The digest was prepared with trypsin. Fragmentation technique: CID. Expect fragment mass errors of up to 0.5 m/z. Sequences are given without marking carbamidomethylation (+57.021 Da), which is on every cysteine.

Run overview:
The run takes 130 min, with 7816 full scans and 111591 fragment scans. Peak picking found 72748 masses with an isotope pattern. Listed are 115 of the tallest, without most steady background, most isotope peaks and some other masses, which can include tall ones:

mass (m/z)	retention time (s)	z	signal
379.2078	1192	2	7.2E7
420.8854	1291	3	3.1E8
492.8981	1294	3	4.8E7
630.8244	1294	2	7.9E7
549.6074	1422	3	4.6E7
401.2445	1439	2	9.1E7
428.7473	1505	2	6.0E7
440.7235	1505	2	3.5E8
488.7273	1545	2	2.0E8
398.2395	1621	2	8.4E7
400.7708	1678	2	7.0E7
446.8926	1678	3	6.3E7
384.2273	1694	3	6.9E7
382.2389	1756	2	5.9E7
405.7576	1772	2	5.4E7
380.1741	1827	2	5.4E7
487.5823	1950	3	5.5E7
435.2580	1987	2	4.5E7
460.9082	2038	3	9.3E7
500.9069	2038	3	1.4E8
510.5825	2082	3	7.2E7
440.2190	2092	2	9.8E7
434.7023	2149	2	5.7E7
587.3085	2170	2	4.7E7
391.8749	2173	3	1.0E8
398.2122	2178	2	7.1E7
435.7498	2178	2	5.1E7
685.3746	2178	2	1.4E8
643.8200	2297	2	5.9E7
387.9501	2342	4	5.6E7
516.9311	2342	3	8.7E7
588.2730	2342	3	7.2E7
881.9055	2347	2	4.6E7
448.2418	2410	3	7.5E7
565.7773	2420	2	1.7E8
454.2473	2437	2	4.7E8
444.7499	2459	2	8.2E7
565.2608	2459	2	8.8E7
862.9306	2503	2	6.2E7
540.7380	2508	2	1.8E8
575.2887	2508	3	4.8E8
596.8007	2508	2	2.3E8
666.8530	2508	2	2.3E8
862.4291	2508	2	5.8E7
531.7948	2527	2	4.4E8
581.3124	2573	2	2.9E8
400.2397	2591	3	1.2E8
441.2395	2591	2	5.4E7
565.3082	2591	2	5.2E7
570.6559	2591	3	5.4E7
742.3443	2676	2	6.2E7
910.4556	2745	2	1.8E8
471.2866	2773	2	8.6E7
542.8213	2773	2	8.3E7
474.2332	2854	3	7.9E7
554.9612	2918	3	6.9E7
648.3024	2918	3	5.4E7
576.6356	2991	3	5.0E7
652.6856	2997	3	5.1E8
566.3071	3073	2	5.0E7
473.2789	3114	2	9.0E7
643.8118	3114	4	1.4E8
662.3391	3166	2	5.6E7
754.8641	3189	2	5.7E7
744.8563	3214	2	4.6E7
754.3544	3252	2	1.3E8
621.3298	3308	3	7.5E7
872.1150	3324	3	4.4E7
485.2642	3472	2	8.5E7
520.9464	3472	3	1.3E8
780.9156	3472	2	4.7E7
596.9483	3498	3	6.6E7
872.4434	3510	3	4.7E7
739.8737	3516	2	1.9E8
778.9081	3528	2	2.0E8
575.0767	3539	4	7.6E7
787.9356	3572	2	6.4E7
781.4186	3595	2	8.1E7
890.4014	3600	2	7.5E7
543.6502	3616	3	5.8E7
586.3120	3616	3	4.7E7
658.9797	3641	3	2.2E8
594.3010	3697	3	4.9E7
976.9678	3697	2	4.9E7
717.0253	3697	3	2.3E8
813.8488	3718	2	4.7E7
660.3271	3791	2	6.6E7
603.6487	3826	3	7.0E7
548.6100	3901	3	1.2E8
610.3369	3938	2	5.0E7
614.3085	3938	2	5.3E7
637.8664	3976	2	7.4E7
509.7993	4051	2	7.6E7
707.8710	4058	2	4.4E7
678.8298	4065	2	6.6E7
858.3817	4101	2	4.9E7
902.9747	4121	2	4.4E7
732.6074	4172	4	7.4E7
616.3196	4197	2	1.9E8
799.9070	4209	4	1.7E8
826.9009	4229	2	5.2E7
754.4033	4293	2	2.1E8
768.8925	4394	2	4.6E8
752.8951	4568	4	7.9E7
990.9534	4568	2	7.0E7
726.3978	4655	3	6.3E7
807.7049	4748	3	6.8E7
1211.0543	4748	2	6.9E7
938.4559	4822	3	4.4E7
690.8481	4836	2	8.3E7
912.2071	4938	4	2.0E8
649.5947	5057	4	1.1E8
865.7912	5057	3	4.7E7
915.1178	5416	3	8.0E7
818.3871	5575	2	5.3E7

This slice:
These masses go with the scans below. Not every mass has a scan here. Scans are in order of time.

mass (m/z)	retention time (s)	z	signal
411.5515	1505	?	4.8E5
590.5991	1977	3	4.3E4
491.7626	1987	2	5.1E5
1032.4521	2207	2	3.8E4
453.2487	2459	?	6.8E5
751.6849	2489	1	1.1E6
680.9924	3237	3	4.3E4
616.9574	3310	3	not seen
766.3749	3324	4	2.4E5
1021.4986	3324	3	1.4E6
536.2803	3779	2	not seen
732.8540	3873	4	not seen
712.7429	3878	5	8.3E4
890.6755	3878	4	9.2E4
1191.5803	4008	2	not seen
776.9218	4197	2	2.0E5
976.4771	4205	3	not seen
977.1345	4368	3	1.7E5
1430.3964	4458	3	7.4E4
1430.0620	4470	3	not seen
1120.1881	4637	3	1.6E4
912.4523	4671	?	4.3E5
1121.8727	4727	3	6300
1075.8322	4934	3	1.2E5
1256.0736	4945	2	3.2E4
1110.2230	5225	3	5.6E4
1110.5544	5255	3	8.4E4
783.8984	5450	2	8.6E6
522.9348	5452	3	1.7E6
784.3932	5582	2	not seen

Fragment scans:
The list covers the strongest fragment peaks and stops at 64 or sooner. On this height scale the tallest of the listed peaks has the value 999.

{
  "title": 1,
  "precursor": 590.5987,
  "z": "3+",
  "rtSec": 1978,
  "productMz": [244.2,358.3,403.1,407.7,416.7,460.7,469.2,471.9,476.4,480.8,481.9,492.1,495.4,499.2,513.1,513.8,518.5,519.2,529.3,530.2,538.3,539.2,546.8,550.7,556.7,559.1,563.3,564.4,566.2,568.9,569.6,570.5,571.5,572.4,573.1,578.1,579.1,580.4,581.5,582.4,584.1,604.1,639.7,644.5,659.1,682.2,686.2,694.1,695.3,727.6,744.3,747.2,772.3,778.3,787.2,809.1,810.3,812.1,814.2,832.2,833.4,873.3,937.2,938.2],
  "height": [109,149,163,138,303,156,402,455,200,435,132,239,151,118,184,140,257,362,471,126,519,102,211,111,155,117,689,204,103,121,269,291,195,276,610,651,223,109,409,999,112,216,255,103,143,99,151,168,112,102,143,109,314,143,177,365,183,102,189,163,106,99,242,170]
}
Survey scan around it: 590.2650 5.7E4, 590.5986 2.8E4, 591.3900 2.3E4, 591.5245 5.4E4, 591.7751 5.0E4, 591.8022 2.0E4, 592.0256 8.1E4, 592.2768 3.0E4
ID: EHHLSEVQN[+0.9840]MASEEK at M+1 [90%]
Fragment matches:
  492.1 y4
  563.3 y5
  694.1 y6
  809.1 y7
  937.2 y8
  469.2 y8^2
  519.2 y9^2
  832.2 b7
  416.7 b7^2
  480.8 b8^2
  538.3 b9^2
  747.2 b13^2
  529.3 b9-18^2
  604.1 b5 or b10^2
  564.4 y5 isotope
  810.3 y7 isotope
  833.4 b7 isotope
  938.2 y8 isotope

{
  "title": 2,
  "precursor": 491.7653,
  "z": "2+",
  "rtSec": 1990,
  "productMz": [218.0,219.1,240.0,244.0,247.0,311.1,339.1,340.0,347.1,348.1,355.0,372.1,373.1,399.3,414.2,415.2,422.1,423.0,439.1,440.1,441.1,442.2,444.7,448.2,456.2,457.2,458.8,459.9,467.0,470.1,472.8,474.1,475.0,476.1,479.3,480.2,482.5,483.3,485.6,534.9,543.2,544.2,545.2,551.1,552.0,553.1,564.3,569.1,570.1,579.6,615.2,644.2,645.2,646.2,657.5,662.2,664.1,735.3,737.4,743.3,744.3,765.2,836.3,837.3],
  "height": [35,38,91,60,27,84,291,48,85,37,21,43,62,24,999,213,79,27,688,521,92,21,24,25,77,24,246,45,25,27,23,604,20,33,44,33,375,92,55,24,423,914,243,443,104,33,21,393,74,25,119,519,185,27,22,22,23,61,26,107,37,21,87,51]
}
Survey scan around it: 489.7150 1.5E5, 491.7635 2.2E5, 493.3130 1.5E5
ID: [-17.0265]-QQVTEPVAK [98%]
Fragment matches:
  218.0 y2
  414.2 y4
  543.2 y5
  644.2 y6
  743.3 y7
  240.0 b2
  339.1 b3
  569.1 b5
  765.2 b7
  836.3 b8
  422.1 b4-18
  311.1 a3
  482.5 prec-18^2
  415.2 y4 isotope
  423.0 b4-18 isotope
  570.1 b5 isotope
  645.2 y6 isotope
  744.3 y7 isotope
  837.3 b8 isotope

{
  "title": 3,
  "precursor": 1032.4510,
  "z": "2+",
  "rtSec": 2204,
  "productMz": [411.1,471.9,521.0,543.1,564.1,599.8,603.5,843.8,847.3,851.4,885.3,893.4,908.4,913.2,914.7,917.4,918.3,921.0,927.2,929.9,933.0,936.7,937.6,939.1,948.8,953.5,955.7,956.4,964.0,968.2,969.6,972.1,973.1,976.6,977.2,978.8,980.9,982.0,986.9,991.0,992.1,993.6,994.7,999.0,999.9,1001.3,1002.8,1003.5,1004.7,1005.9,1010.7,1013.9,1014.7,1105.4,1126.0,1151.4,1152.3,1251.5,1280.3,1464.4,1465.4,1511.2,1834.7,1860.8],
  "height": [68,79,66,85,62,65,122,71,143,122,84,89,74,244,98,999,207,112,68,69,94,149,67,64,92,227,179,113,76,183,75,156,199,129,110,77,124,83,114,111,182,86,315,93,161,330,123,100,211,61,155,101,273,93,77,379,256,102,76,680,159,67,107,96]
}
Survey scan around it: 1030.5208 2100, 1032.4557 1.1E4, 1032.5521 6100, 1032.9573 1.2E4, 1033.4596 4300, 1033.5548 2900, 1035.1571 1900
ID: ETPGSQPSEPCSGFPSSQGK [90%]
Fragment matches:
  1151.4 y11
  1280.3 y12
  1464.4 y14
  917.4 y18^2
  968.2 y19^2
  471.9 b5
  913.2 b9
  1860.8 b18
  908.4 y18-18^2
  885.3 a9
  1465.4 y14 isotope

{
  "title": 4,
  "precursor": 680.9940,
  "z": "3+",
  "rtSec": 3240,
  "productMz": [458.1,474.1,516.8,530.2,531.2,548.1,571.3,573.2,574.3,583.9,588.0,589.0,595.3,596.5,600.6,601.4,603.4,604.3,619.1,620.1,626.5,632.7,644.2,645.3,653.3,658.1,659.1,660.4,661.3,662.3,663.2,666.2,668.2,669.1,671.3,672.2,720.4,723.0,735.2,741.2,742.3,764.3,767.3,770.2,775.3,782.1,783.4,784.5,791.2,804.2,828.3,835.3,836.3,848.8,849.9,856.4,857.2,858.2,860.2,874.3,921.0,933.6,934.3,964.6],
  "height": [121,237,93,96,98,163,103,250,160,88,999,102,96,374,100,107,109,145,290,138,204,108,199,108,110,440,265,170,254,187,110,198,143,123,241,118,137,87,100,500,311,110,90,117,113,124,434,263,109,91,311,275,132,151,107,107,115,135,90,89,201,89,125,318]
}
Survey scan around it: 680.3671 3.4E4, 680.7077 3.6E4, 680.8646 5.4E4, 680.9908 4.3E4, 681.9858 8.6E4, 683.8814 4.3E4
ID: ASGGAGAGAAAPGTAAEGGAGGEGLR [90%]
Fragment matches:
  474.1 y4
  531.2 y5
  588.0 y6
  573.2 y13^2
  671.3 b10
  848.8 b23^2
  589.0 y6 isotope
  672.2 b10 isotope

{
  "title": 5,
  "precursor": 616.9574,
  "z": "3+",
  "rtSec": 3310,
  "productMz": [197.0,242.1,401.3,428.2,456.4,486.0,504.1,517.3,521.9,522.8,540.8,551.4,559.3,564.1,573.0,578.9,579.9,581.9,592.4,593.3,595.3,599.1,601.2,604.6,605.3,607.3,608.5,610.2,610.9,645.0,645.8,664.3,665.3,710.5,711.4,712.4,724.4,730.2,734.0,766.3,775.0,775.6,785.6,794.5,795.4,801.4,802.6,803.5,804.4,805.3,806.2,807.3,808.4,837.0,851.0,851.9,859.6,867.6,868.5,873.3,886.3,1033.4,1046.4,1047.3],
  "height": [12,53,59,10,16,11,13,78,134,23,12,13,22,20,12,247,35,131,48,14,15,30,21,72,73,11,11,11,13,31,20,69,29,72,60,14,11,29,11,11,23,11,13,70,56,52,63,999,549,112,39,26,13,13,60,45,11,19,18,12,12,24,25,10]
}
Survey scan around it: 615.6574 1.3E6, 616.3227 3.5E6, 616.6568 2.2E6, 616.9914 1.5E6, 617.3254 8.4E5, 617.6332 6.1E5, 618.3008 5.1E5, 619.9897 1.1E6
ID: no peptide assigned

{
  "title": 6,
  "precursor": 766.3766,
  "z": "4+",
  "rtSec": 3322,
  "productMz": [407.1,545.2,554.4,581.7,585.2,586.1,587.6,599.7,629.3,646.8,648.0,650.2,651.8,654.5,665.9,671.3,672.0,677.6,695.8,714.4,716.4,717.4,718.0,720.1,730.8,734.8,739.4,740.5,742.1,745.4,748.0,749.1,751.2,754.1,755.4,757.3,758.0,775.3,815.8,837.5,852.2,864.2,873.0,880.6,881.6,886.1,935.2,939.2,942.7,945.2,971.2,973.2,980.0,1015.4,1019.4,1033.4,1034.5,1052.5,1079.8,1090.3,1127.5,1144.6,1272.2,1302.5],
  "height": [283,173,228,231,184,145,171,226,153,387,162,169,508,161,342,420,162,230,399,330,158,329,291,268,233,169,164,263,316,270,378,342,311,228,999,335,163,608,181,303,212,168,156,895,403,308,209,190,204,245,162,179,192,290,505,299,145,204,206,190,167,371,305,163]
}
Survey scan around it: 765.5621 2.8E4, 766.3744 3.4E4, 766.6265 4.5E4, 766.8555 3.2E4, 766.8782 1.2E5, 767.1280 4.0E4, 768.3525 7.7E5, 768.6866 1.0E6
ID: QTPEEPPKEAPPEDQSPTAEEPTGIFLK [90%]
Fragment matches:
  407.1 y3
  775.3 y7
  1033.4 y9
  1302.5 y12
  945.2 y26^3
  585.2 b5
  554.4 b10^2
  837.5 b15^2
  980.0 b18^2
  1079.8 b20^2
  1144.6 b21^2
  1272.2 b24^2
  1090.3 b10-17
  651.8 y12^2 or b12^2
  1015.4 b19^2 or y9-18
  1034.5 y9 isotope

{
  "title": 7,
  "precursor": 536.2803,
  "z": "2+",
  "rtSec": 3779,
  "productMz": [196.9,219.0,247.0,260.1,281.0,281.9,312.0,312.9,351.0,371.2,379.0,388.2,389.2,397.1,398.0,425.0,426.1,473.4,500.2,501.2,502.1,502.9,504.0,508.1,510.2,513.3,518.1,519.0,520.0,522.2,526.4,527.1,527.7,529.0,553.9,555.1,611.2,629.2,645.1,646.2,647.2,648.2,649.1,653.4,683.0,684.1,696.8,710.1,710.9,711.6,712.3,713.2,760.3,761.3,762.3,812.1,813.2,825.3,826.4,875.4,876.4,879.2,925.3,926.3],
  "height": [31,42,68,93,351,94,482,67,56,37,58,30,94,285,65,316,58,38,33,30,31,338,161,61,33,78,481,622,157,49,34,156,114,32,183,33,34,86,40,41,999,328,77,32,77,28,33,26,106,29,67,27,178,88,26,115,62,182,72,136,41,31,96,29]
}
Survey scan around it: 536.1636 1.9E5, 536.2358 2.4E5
ID: VPDEIEEIK [55%]; or VPDIEEEIK [40%]
Fragment matches (top candidate):
  260.1 y2
  389.2 y3
  518.1 y4
  760.3 y6
  875.4 y7
  196.9 b2
  312.0 b3
  553.9 b5
  812.1 b7
  925.3 b8
  371.2 y3-18
  500.2 y4-18
  527.1 prec-18^2
  555.1 b5 isotope
  761.3 y6 isotope
  813.2 b7 isotope
  876.4 y7 isotope
  926.3 b8 isotope

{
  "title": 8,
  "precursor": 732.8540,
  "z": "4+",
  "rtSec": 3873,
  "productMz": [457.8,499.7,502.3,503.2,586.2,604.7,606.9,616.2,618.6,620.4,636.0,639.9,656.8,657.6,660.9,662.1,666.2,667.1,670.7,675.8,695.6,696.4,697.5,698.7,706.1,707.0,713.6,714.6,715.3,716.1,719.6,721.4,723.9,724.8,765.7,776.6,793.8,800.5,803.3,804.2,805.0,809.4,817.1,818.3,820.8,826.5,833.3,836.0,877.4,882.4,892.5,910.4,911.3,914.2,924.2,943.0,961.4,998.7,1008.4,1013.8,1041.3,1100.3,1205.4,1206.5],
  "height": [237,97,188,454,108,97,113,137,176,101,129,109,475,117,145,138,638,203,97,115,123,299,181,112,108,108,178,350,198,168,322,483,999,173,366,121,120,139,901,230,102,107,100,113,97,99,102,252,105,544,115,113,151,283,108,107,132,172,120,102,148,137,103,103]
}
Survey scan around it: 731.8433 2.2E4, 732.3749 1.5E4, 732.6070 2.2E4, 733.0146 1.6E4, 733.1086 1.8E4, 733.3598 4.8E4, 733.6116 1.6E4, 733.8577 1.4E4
ID: AGHPFMWN[+0.9840]EHLGYVLTCPSNLGTGLR [45%]; or anything else [55%]
Fragment matches:
  503.2 y5
  616.2 y6
  877.4 b15^2
  1100.3 b19^2

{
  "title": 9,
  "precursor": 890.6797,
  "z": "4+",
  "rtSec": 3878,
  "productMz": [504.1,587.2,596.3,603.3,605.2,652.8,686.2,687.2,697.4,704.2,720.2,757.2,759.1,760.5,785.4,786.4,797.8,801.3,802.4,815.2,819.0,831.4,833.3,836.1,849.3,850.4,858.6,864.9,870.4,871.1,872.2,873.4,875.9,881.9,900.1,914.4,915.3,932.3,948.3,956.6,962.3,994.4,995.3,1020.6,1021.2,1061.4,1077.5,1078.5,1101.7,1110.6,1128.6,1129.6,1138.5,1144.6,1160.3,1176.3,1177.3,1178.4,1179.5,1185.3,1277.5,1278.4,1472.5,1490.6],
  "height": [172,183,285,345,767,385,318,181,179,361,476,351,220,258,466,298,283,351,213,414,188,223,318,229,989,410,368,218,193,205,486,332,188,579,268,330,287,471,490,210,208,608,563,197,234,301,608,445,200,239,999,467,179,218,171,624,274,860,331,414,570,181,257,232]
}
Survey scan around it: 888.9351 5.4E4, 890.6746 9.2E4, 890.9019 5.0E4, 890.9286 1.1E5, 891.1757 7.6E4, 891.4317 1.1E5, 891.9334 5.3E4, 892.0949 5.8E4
ID: KEGSSHNWQHITDQIGMFCFTGLKPEQVER [90%]
Fragment matches:
  757.2 y6
  900.1 y15^2
  956.6 y16^2
  1020.6 y17^2
  1128.6 y19^2
  1185.3 y20^2
  1101.7 y28^3
  1144.6 y29^3
  596.3 b10^2
  881.9 b15^2
  836.1 b21^3 or y21^3
  1138.5 y10-18 or y29-18^3

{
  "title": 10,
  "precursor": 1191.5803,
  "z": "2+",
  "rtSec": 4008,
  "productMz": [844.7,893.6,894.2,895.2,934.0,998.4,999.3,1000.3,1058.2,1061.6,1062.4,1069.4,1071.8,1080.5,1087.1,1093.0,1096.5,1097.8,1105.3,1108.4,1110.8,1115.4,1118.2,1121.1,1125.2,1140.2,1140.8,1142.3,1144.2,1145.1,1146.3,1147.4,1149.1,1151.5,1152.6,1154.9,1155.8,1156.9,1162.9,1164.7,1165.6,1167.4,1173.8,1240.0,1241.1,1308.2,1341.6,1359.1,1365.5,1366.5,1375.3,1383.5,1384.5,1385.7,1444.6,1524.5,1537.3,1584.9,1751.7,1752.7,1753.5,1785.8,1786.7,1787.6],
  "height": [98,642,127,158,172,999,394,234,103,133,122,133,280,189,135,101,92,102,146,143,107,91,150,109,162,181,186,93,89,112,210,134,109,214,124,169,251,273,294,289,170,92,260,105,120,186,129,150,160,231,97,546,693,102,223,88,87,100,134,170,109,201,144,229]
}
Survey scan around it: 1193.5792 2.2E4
ID: TQASLEPEAEDLVPPPTSGWEK at M+1 [50%]; or anything else [50%]
Fragment matches:
  998.4 y9
  1751.7 y16
  1140.8 y21^2
  1383.5 b13
  999.3 y9 isotope
  1752.7 y16 isotope

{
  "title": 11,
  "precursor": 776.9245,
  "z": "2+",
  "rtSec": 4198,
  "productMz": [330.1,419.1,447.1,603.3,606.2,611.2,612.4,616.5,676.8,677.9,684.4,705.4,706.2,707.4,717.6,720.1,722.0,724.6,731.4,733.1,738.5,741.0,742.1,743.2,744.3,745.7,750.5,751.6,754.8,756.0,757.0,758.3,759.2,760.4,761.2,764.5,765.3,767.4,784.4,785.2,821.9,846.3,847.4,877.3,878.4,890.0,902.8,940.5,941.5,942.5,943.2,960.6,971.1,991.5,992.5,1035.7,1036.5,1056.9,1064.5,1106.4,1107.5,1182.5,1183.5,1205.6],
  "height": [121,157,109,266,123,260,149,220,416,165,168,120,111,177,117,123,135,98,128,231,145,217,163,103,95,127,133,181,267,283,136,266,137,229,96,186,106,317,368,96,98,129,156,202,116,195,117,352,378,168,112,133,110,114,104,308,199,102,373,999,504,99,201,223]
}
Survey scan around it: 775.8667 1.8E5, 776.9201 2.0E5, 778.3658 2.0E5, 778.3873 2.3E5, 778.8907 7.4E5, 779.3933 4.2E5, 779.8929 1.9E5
ID: ISFVNN[+0.9840]VATLQFAK [60%]; or ISFVN[+0.9840]NVATLQFAK [35%]
Fragment matches (top candidate):
  606.2 y5
  707.4 y6
  877.3 y8
  1106.4 y10
  1205.6 y11
  603.3 y11^2
  676.8 y12^2
  447.1 b4
  846.3 b8
  760.4 y7-18
  330.1 b3-18
  758.3 b7-17
  767.4 prec-18^2
  759.2 b7-17 isotope
  761.2 y7-18 isotope
  878.4 y8 isotope
  1107.5 y10 isotope

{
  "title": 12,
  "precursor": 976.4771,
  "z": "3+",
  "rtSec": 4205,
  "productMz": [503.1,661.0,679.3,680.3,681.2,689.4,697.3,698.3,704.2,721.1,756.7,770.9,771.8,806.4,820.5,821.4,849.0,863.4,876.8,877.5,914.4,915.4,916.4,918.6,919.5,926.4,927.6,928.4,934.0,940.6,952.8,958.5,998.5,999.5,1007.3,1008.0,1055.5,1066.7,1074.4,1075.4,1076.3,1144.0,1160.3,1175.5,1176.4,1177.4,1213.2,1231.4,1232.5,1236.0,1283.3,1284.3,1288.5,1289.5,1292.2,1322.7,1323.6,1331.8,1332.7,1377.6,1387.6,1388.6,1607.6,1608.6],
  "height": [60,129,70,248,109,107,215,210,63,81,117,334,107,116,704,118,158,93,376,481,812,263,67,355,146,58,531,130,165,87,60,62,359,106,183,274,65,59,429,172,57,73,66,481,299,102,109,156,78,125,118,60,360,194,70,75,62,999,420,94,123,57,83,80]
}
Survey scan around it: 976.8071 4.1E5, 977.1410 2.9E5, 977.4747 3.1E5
ID: AGHPFMWNEHLGYVLTCPSNLGTGLR [90%]
Fragment matches:
  503.1 y5
  914.4 y9
  1074.4 y10
  1175.5 y11
  1288.5 y12
  1387.6 y13
  1607.6 y15
  1144.0 y20^2
  1331.8 y23^2
  934.0 y24^3
  952.8 y25^3
  661.0 b11^2
  1377.6 b12
  689.4 b12^2
  770.9 b13^2
  820.5 b14^2
  876.8 b15^2
  927.6 b16^2
  1007.3 b17^2
  1213.2 b21^2
  1292.2 b23^2
  1322.7 y23-18^2
  998.5 b17-18^2
  918.6 b25^3 or b16-18^2
  1283.3 y22^2 or b23-18^2
  915.4 y9 isotope
  1075.4 y10 isotope
  1176.4 y11 isotope
  1289.5 y12 isotope
  1388.6 y13 isotope
  1608.6 y15 isotope

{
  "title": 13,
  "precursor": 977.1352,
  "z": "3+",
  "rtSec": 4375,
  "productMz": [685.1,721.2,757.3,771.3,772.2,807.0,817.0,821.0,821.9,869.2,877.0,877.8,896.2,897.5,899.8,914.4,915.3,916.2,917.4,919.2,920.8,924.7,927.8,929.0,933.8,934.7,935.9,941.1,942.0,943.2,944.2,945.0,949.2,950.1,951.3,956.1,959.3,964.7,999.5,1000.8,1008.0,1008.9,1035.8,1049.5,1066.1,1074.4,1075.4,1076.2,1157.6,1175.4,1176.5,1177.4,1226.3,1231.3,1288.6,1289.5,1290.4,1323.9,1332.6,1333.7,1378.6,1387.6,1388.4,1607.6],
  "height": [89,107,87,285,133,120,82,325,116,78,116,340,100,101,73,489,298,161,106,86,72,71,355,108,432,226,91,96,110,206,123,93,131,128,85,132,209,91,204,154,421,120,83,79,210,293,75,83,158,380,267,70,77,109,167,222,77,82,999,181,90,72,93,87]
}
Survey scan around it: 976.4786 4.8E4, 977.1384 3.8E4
ID: AGHPFMWN[+0.9840]EHLGYVLTCPSNLGTGLR at M+1 [90%]
Fragment matches:
  914.4 y9
  1074.4 y10
  1175.4 y11
  1288.6 y12
  1387.6 y13
  1607.6 y15
  1332.6 y23^2
  1378.6 b12
  771.3 b13^2
  821.0 b14^2
  877.8 b15^2
  927.8 b16^2
  1008.0 b17^2
  915.3 y9 isotope
  1075.4 y10 isotope
  1176.5 y11 isotope

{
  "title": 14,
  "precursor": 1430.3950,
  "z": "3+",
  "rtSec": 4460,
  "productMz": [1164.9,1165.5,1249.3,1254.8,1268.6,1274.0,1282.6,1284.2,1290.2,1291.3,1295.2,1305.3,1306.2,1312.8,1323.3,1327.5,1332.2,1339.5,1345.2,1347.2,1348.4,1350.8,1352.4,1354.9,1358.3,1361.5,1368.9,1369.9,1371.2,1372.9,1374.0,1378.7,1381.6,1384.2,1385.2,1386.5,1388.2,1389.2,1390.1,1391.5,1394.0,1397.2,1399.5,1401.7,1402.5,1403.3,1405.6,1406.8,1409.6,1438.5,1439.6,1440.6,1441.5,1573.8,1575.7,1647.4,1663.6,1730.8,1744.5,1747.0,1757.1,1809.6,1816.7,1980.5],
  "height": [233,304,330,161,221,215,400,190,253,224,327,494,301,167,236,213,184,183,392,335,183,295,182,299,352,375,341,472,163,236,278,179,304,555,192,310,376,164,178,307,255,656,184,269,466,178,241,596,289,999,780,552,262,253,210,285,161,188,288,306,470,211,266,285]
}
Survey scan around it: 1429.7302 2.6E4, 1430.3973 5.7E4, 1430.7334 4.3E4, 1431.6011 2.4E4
ID: LQAIHLEGEKEIVIYQ[+0.9840]DDLEGDVQIPGPPTNVQASEVSR at M+1 [30%]; or LQ[+0.9840]AIHLEGEKEIVIYQDDLEGDVQIPGPPTNVQASEVSR at M+1 [10%]; or anything else [60%]
Fragment matches (top candidate):
  1438.5 y14
  1358.3 y25^2
  1573.8 b14
  1305.3 b23^2
  1757.1 b32^2
  1439.6 y14 isotope

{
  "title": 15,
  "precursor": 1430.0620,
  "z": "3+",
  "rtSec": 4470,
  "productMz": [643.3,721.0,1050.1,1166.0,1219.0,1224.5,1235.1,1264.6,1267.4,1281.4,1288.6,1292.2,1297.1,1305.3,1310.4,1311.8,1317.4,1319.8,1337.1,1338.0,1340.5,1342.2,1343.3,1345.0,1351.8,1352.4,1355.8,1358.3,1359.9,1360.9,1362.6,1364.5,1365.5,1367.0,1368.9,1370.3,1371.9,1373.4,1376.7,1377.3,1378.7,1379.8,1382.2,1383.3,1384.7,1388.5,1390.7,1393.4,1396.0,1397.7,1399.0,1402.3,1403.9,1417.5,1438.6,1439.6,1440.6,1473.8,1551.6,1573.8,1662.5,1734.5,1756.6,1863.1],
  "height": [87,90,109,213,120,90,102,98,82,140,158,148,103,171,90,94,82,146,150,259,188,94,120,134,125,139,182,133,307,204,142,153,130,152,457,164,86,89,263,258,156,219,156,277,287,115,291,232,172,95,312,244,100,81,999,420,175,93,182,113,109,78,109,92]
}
ID: LQAIHLEGEKEIVIYQDDLEGDVQIPGPPTNVQASEVSR at M+1 [45%]; or LQAIHLEGEKEIVIYQDDLEGDVQIPGPPTNVQ[+0.9840]ASEVSR [5%]; or LQAIHLEGEKEIVIYQDDLEGDVQIPGPPTN[+0.9840]VQASEVSR [5%]; or anything else [45%]
Fragment matches (top candidate):
  1438.6 y14
  1551.6 y15
  1863.1 y34^2
  1573.8 b14
  1368.9 b24^2
  1473.8 b26^2
  1756.6 b32^2
  1371.9 b38^3
  1359.9 b24-18^2
  1439.6 y14 isotope

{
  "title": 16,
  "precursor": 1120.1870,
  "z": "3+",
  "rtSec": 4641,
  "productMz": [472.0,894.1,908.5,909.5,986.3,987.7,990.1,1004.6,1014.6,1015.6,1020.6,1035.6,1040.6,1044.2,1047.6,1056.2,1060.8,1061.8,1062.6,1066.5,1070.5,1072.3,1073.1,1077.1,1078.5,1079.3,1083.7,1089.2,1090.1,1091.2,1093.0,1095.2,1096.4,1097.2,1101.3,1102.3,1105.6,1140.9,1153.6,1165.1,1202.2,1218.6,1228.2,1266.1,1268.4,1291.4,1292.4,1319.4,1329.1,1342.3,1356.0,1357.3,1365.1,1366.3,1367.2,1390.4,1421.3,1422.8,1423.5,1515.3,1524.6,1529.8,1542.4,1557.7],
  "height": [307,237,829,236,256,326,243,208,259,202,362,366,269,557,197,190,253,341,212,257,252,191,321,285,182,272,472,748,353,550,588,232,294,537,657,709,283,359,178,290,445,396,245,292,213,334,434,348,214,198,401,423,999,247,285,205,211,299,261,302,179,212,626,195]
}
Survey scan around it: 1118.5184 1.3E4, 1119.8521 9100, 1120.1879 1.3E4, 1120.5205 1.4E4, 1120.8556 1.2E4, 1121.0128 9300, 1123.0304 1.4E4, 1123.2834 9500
ID: VSLTDIPTEDEALGTPEAGAATPMDWQEQER at M+1 [90%]
Fragment matches:
  990.1 y7
  1218.6 y9
  1319.4 y10
  1390.4 y11
  908.5 y16^2
  987.7 y18^2
  1044.2 y19^2
  1079.3 y20^2
  1266.1 y23^2
  1365.1 y25^2
  1421.3 y26^2
  1529.8 y28^2
  1423.5 b14-18
  1524.6 b15-18
  1070.5 b22^2 or y20-18^2

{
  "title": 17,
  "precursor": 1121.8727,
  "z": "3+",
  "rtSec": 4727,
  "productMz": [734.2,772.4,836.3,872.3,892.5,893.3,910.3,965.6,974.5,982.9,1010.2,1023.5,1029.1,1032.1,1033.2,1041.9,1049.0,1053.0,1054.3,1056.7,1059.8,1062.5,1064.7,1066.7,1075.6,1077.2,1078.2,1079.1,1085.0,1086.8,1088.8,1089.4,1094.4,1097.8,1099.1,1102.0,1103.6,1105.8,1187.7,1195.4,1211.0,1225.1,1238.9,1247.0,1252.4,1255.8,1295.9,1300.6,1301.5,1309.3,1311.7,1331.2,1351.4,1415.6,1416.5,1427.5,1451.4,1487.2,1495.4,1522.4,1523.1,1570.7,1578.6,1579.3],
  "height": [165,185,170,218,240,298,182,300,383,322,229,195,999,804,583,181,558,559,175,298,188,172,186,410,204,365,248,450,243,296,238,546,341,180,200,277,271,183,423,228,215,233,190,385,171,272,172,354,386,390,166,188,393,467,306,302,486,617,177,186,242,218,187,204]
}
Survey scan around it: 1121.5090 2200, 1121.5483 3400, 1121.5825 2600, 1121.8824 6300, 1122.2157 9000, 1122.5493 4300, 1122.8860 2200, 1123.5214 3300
ID: IEVEQALAHPYLEQYYDPSDEPIAEAPFK at M+1 [40%]; or IEVEQALAHPYLEQ[+0.9840]YYDPSDEPIAEAPFK [15%]; or IEVEQ[+0.9840]ALAHPYLEQYYDPSDEPIAEAPFK [15%]; or anything else [30%]
Fragment matches (top candidate):
  872.3 y8
  1300.6 y12
  1415.6 y13
  1578.6 y14
  1056.7 y18^2
  1088.8 b10
  893.3 b15^2
  974.5 b16^2
  1032.1 b17^2
  1351.4 b23^2
  1451.4 b25^2
  1416.5 y13 isotope

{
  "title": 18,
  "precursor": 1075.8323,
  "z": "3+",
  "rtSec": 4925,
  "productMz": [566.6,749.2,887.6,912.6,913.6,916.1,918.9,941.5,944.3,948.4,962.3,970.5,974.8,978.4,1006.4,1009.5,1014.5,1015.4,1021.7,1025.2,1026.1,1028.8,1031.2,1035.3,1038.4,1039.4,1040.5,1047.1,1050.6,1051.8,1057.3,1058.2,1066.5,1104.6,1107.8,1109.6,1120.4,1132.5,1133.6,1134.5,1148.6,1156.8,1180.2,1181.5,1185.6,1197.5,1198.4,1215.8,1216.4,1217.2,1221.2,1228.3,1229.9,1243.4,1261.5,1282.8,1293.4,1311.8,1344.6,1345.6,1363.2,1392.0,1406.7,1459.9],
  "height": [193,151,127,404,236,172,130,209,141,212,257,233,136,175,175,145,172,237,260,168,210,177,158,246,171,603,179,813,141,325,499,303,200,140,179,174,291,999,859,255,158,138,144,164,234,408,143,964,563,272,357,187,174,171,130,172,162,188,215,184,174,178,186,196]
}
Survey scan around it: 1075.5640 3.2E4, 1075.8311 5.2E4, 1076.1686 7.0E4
ID: SQNINEGQNVLFSCEVSGEPSPEIEWFK at M+1 [70%]; or anything else [30%]
Fragment matches:
  948.4 y7
  1035.3 y8
  1132.5 y9
  1261.5 y10
  1014.5 y17^2
  1120.4 y19^2
  1392.0 y24^2
  1197.5 b11
  1344.6 b12
  1047.1 b19^2
  1133.6 y9 isotope
  1198.4 b11 isotope
  1345.6 b12 isotope

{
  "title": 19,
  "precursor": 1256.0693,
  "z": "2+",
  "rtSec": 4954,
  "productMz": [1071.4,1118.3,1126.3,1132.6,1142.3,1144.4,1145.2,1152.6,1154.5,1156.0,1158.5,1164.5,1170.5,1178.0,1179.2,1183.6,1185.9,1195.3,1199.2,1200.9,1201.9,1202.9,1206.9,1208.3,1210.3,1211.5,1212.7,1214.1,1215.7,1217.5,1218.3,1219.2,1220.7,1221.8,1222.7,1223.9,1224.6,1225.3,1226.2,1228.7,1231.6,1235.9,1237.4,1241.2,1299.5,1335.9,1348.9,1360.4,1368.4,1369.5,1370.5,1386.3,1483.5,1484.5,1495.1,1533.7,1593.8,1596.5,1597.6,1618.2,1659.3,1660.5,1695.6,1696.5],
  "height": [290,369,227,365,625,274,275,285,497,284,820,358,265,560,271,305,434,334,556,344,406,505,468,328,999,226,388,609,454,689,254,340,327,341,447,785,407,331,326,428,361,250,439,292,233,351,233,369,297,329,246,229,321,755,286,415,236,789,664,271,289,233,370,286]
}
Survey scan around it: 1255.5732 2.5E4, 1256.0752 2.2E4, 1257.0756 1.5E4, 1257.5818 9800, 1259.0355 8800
ID: not identified

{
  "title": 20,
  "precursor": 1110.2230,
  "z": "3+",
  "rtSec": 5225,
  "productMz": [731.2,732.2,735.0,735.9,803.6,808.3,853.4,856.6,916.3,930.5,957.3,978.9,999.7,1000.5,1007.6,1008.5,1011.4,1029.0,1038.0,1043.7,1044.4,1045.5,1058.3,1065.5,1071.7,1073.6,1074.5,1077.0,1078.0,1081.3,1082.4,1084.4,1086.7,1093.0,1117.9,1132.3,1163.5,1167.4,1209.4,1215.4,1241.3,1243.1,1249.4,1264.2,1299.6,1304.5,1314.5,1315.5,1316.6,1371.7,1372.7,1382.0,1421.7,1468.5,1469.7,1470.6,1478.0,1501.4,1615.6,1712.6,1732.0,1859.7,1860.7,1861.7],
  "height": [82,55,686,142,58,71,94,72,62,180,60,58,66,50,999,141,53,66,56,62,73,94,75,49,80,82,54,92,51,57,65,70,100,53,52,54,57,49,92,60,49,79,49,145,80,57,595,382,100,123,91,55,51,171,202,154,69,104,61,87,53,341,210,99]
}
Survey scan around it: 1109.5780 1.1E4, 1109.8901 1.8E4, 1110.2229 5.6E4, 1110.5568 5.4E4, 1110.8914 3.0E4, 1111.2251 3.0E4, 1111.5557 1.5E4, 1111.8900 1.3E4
ID: VVQCSDLGLDKVPWDFPPDTTLLDLQNNK at M+1 [85%]; or anything else [15%]
Fragment matches:
  731.2 y6
  957.3 y8
  1371.7 y12
  1468.5 y13
  735.0 y13^2
  1615.6 y14
  808.3 y14^2
  1007.6 y17^2
  1501.4 y26^2
  1077.0 y28^3
  1215.4 b11
  1314.5 b12
  1712.6 b15
  1859.7 b16
  930.5 b16^2
  978.9 b17^2
  1299.6 b23^2
  1315.5 b12 isotope
  1372.7 y12 isotope
  1860.7 b16 isotope

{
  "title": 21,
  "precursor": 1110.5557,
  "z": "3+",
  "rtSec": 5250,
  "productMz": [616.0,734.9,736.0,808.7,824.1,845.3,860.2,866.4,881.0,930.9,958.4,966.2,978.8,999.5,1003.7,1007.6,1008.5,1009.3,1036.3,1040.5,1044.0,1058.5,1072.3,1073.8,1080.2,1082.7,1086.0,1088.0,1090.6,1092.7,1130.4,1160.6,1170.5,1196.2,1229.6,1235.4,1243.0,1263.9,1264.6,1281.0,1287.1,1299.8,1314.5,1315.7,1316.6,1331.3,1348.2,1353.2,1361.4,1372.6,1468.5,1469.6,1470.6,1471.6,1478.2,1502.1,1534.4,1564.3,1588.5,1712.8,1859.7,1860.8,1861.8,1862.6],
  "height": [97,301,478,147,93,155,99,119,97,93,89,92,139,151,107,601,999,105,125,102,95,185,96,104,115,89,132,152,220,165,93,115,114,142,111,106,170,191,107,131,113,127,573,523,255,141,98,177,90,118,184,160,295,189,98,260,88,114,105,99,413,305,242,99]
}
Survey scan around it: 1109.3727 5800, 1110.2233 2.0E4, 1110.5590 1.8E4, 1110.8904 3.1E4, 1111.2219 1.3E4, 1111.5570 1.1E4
ID: VVQ[+0.9840]CSDLGLDKVPWDFPPDTTLLDLQNNK at M+1 [45%]; or VVQCSDLGLDKVPWDFPPDTTLLDLQNN[+0.9840]K at M+1 [30%]; or VVQ[+0.9840]CSDLGLDKVPWDFPPDTTLLDLQ[+0.9840]NNK [5%]; or anything else [20%]
Fragment matches (top candidate):
  1058.5 y9
  734.9 y13^2
  808.7 y14^2
  866.4 y15^2
  1007.6 y17^2
  1235.4 y21^2
  1263.9 y22^2
  860.2 b8
  930.9 b16^2
  1086.0 b19^2
  1243.0 b22^2
  1299.8 b23^2
  1040.5 y9-18
  1348.2 b24-18^2
  1468.5 y13 or b26-18^2

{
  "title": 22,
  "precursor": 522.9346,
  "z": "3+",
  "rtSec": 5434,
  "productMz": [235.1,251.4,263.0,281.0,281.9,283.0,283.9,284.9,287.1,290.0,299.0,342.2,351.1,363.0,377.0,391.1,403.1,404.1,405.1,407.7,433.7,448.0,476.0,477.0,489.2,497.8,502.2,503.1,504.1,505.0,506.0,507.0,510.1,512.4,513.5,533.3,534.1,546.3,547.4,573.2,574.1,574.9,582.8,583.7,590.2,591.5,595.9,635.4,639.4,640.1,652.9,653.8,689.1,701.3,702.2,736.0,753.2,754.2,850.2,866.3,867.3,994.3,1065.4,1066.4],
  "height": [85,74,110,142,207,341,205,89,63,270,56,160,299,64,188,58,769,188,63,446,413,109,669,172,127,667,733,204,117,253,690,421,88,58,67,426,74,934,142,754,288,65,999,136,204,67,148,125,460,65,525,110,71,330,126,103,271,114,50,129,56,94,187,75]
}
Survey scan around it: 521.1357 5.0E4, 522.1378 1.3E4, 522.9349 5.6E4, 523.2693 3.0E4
ID: DFNVGGYIQAVLDR [99%]
Fragment matches:
  290.0 y2
  403.1 y3
  502.2 y4
  573.2 y5
  287.1 y5^2
  701.3 y6
  351.1 y6^2
  407.7 y7^2
  489.2 y8^2
  546.3 y10^2
  595.9 y11^2
  652.9 y12^2
  263.0 b2
  476.0 b4
  590.2 b6
  753.2 b7
  866.3 b8
  433.7 b8^2
  994.3 b9
  497.8 b9^2
  1065.4 b10
  533.3 b10^2
  582.8 b11^2
  639.4 b12^2
  235.1 a2
  377.0 b3 or b7^2
  404.1 y3 isotope
  477.0 b4 isotope
  503.1 y4 isotope
  574.1 y5 isotope
  702.2 y6 isotope
  754.2 b7 isotope
  867.3 b8 isotope
  1066.4 b10 isotope

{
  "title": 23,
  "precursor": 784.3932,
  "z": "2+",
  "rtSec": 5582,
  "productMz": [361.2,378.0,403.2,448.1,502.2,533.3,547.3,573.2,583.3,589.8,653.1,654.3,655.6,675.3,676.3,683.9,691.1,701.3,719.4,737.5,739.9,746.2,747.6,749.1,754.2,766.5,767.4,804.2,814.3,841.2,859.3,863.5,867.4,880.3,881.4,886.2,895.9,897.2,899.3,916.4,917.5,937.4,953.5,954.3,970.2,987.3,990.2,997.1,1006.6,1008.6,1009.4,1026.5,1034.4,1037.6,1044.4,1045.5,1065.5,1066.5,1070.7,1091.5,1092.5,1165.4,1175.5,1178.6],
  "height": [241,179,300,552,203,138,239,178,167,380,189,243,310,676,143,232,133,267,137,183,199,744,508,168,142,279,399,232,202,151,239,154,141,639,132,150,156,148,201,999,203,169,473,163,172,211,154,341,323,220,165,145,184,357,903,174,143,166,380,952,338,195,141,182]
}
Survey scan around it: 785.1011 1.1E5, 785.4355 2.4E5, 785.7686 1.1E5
Compared with scan 22, this peptide measures about 0.99 Da heavier. The peaks in common include that scan's y3, y4 and y6.
ID: DFN[+0.9840]VGGYIQAVLDR [95%]
Fragment matches:
  403.2 y3
  502.2 y4
  701.3 y6
  814.3 y7
  1034.4 y9
  1091.5 y10
  378.0 b3
  754.2 b7
  867.4 b8
  1066.5 b10
  1165.4 b11
  573.2 y5 or b6-18
  1092.5 y10 isotope

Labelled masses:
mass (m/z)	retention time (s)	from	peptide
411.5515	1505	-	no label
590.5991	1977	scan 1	EHHLSEVQN[+0.9840]MASEEK at M+1
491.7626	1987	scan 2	[-17.0265]-QQVTEPVAK
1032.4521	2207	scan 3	ETPGSQPSEPCSGFPSSQGK
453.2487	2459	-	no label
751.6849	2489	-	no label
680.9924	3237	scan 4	ASGGAGAGAAAPGTAAEGGAGGEGLR
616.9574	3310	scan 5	no label
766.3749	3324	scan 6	QTPEEPPKEAPPEDQSPTAEEPTGIFLK
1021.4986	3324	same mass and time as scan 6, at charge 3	QTPEEPPKEAPPEDQSPTAEEPTGIFLK
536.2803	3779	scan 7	VPDEIEEIK (uncertain)
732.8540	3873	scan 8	AGHPFMWN[+0.9840]EHLGYVLTCPSNLGTGLR (only a guess)
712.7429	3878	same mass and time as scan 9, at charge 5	KEGSSHNWQHITDQIGMFCFTGLKPEQVER
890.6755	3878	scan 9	KEGSSHNWQHITDQIGMFCFTGLKPEQVER
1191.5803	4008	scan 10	TQASLEPEAEDLVPPPTSGWEK at M+1 (uncertain)
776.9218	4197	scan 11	ISFVNN[+0.9840]VATLQFAK (site uncertain)
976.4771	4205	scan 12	AGHPFMWNEHLGYVLTCPSNLGTGLR
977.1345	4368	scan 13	AGHPFMWN[+0.9840]EHLGYVLTCPSNLGTGLR at M+1
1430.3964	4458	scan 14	LQAIHLEGEKEIVIYQ[+0.9840]DDLEGDVQIPGPPTNVQASEVSR at M+1 (only a guess)
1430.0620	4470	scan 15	LQAIHLEGEKEIVIYQDDLEGDVQIPGPPTNVQASEVSR at M+1 (only a guess)
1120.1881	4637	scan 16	VSLTDIPTEDEALGTPEAGAATPMDWQEQER at M+1
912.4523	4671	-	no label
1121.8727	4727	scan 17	IEVEQALAHPYLEQYYDPSDEPIAEAPFK at M+1 (only a guess)
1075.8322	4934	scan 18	SQNINEGQNVLFSCEVSGEPSPEIEWFK at M+1 (uncertain)
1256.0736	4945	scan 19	no label
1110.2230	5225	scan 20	VVQCSDLGLDKVPWDFPPDTTLLDLQNNK at M+1
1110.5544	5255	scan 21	VVQ[+0.9840]CSDLGLDKVPWDFPPDTTLLDLQNNK at M+1 (only a guess)
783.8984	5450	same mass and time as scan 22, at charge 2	DFNVGGYIQAVLDR
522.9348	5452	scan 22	DFNVGGYIQAVLDR
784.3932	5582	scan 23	DFN[+0.9840]VGGYIQAVLDR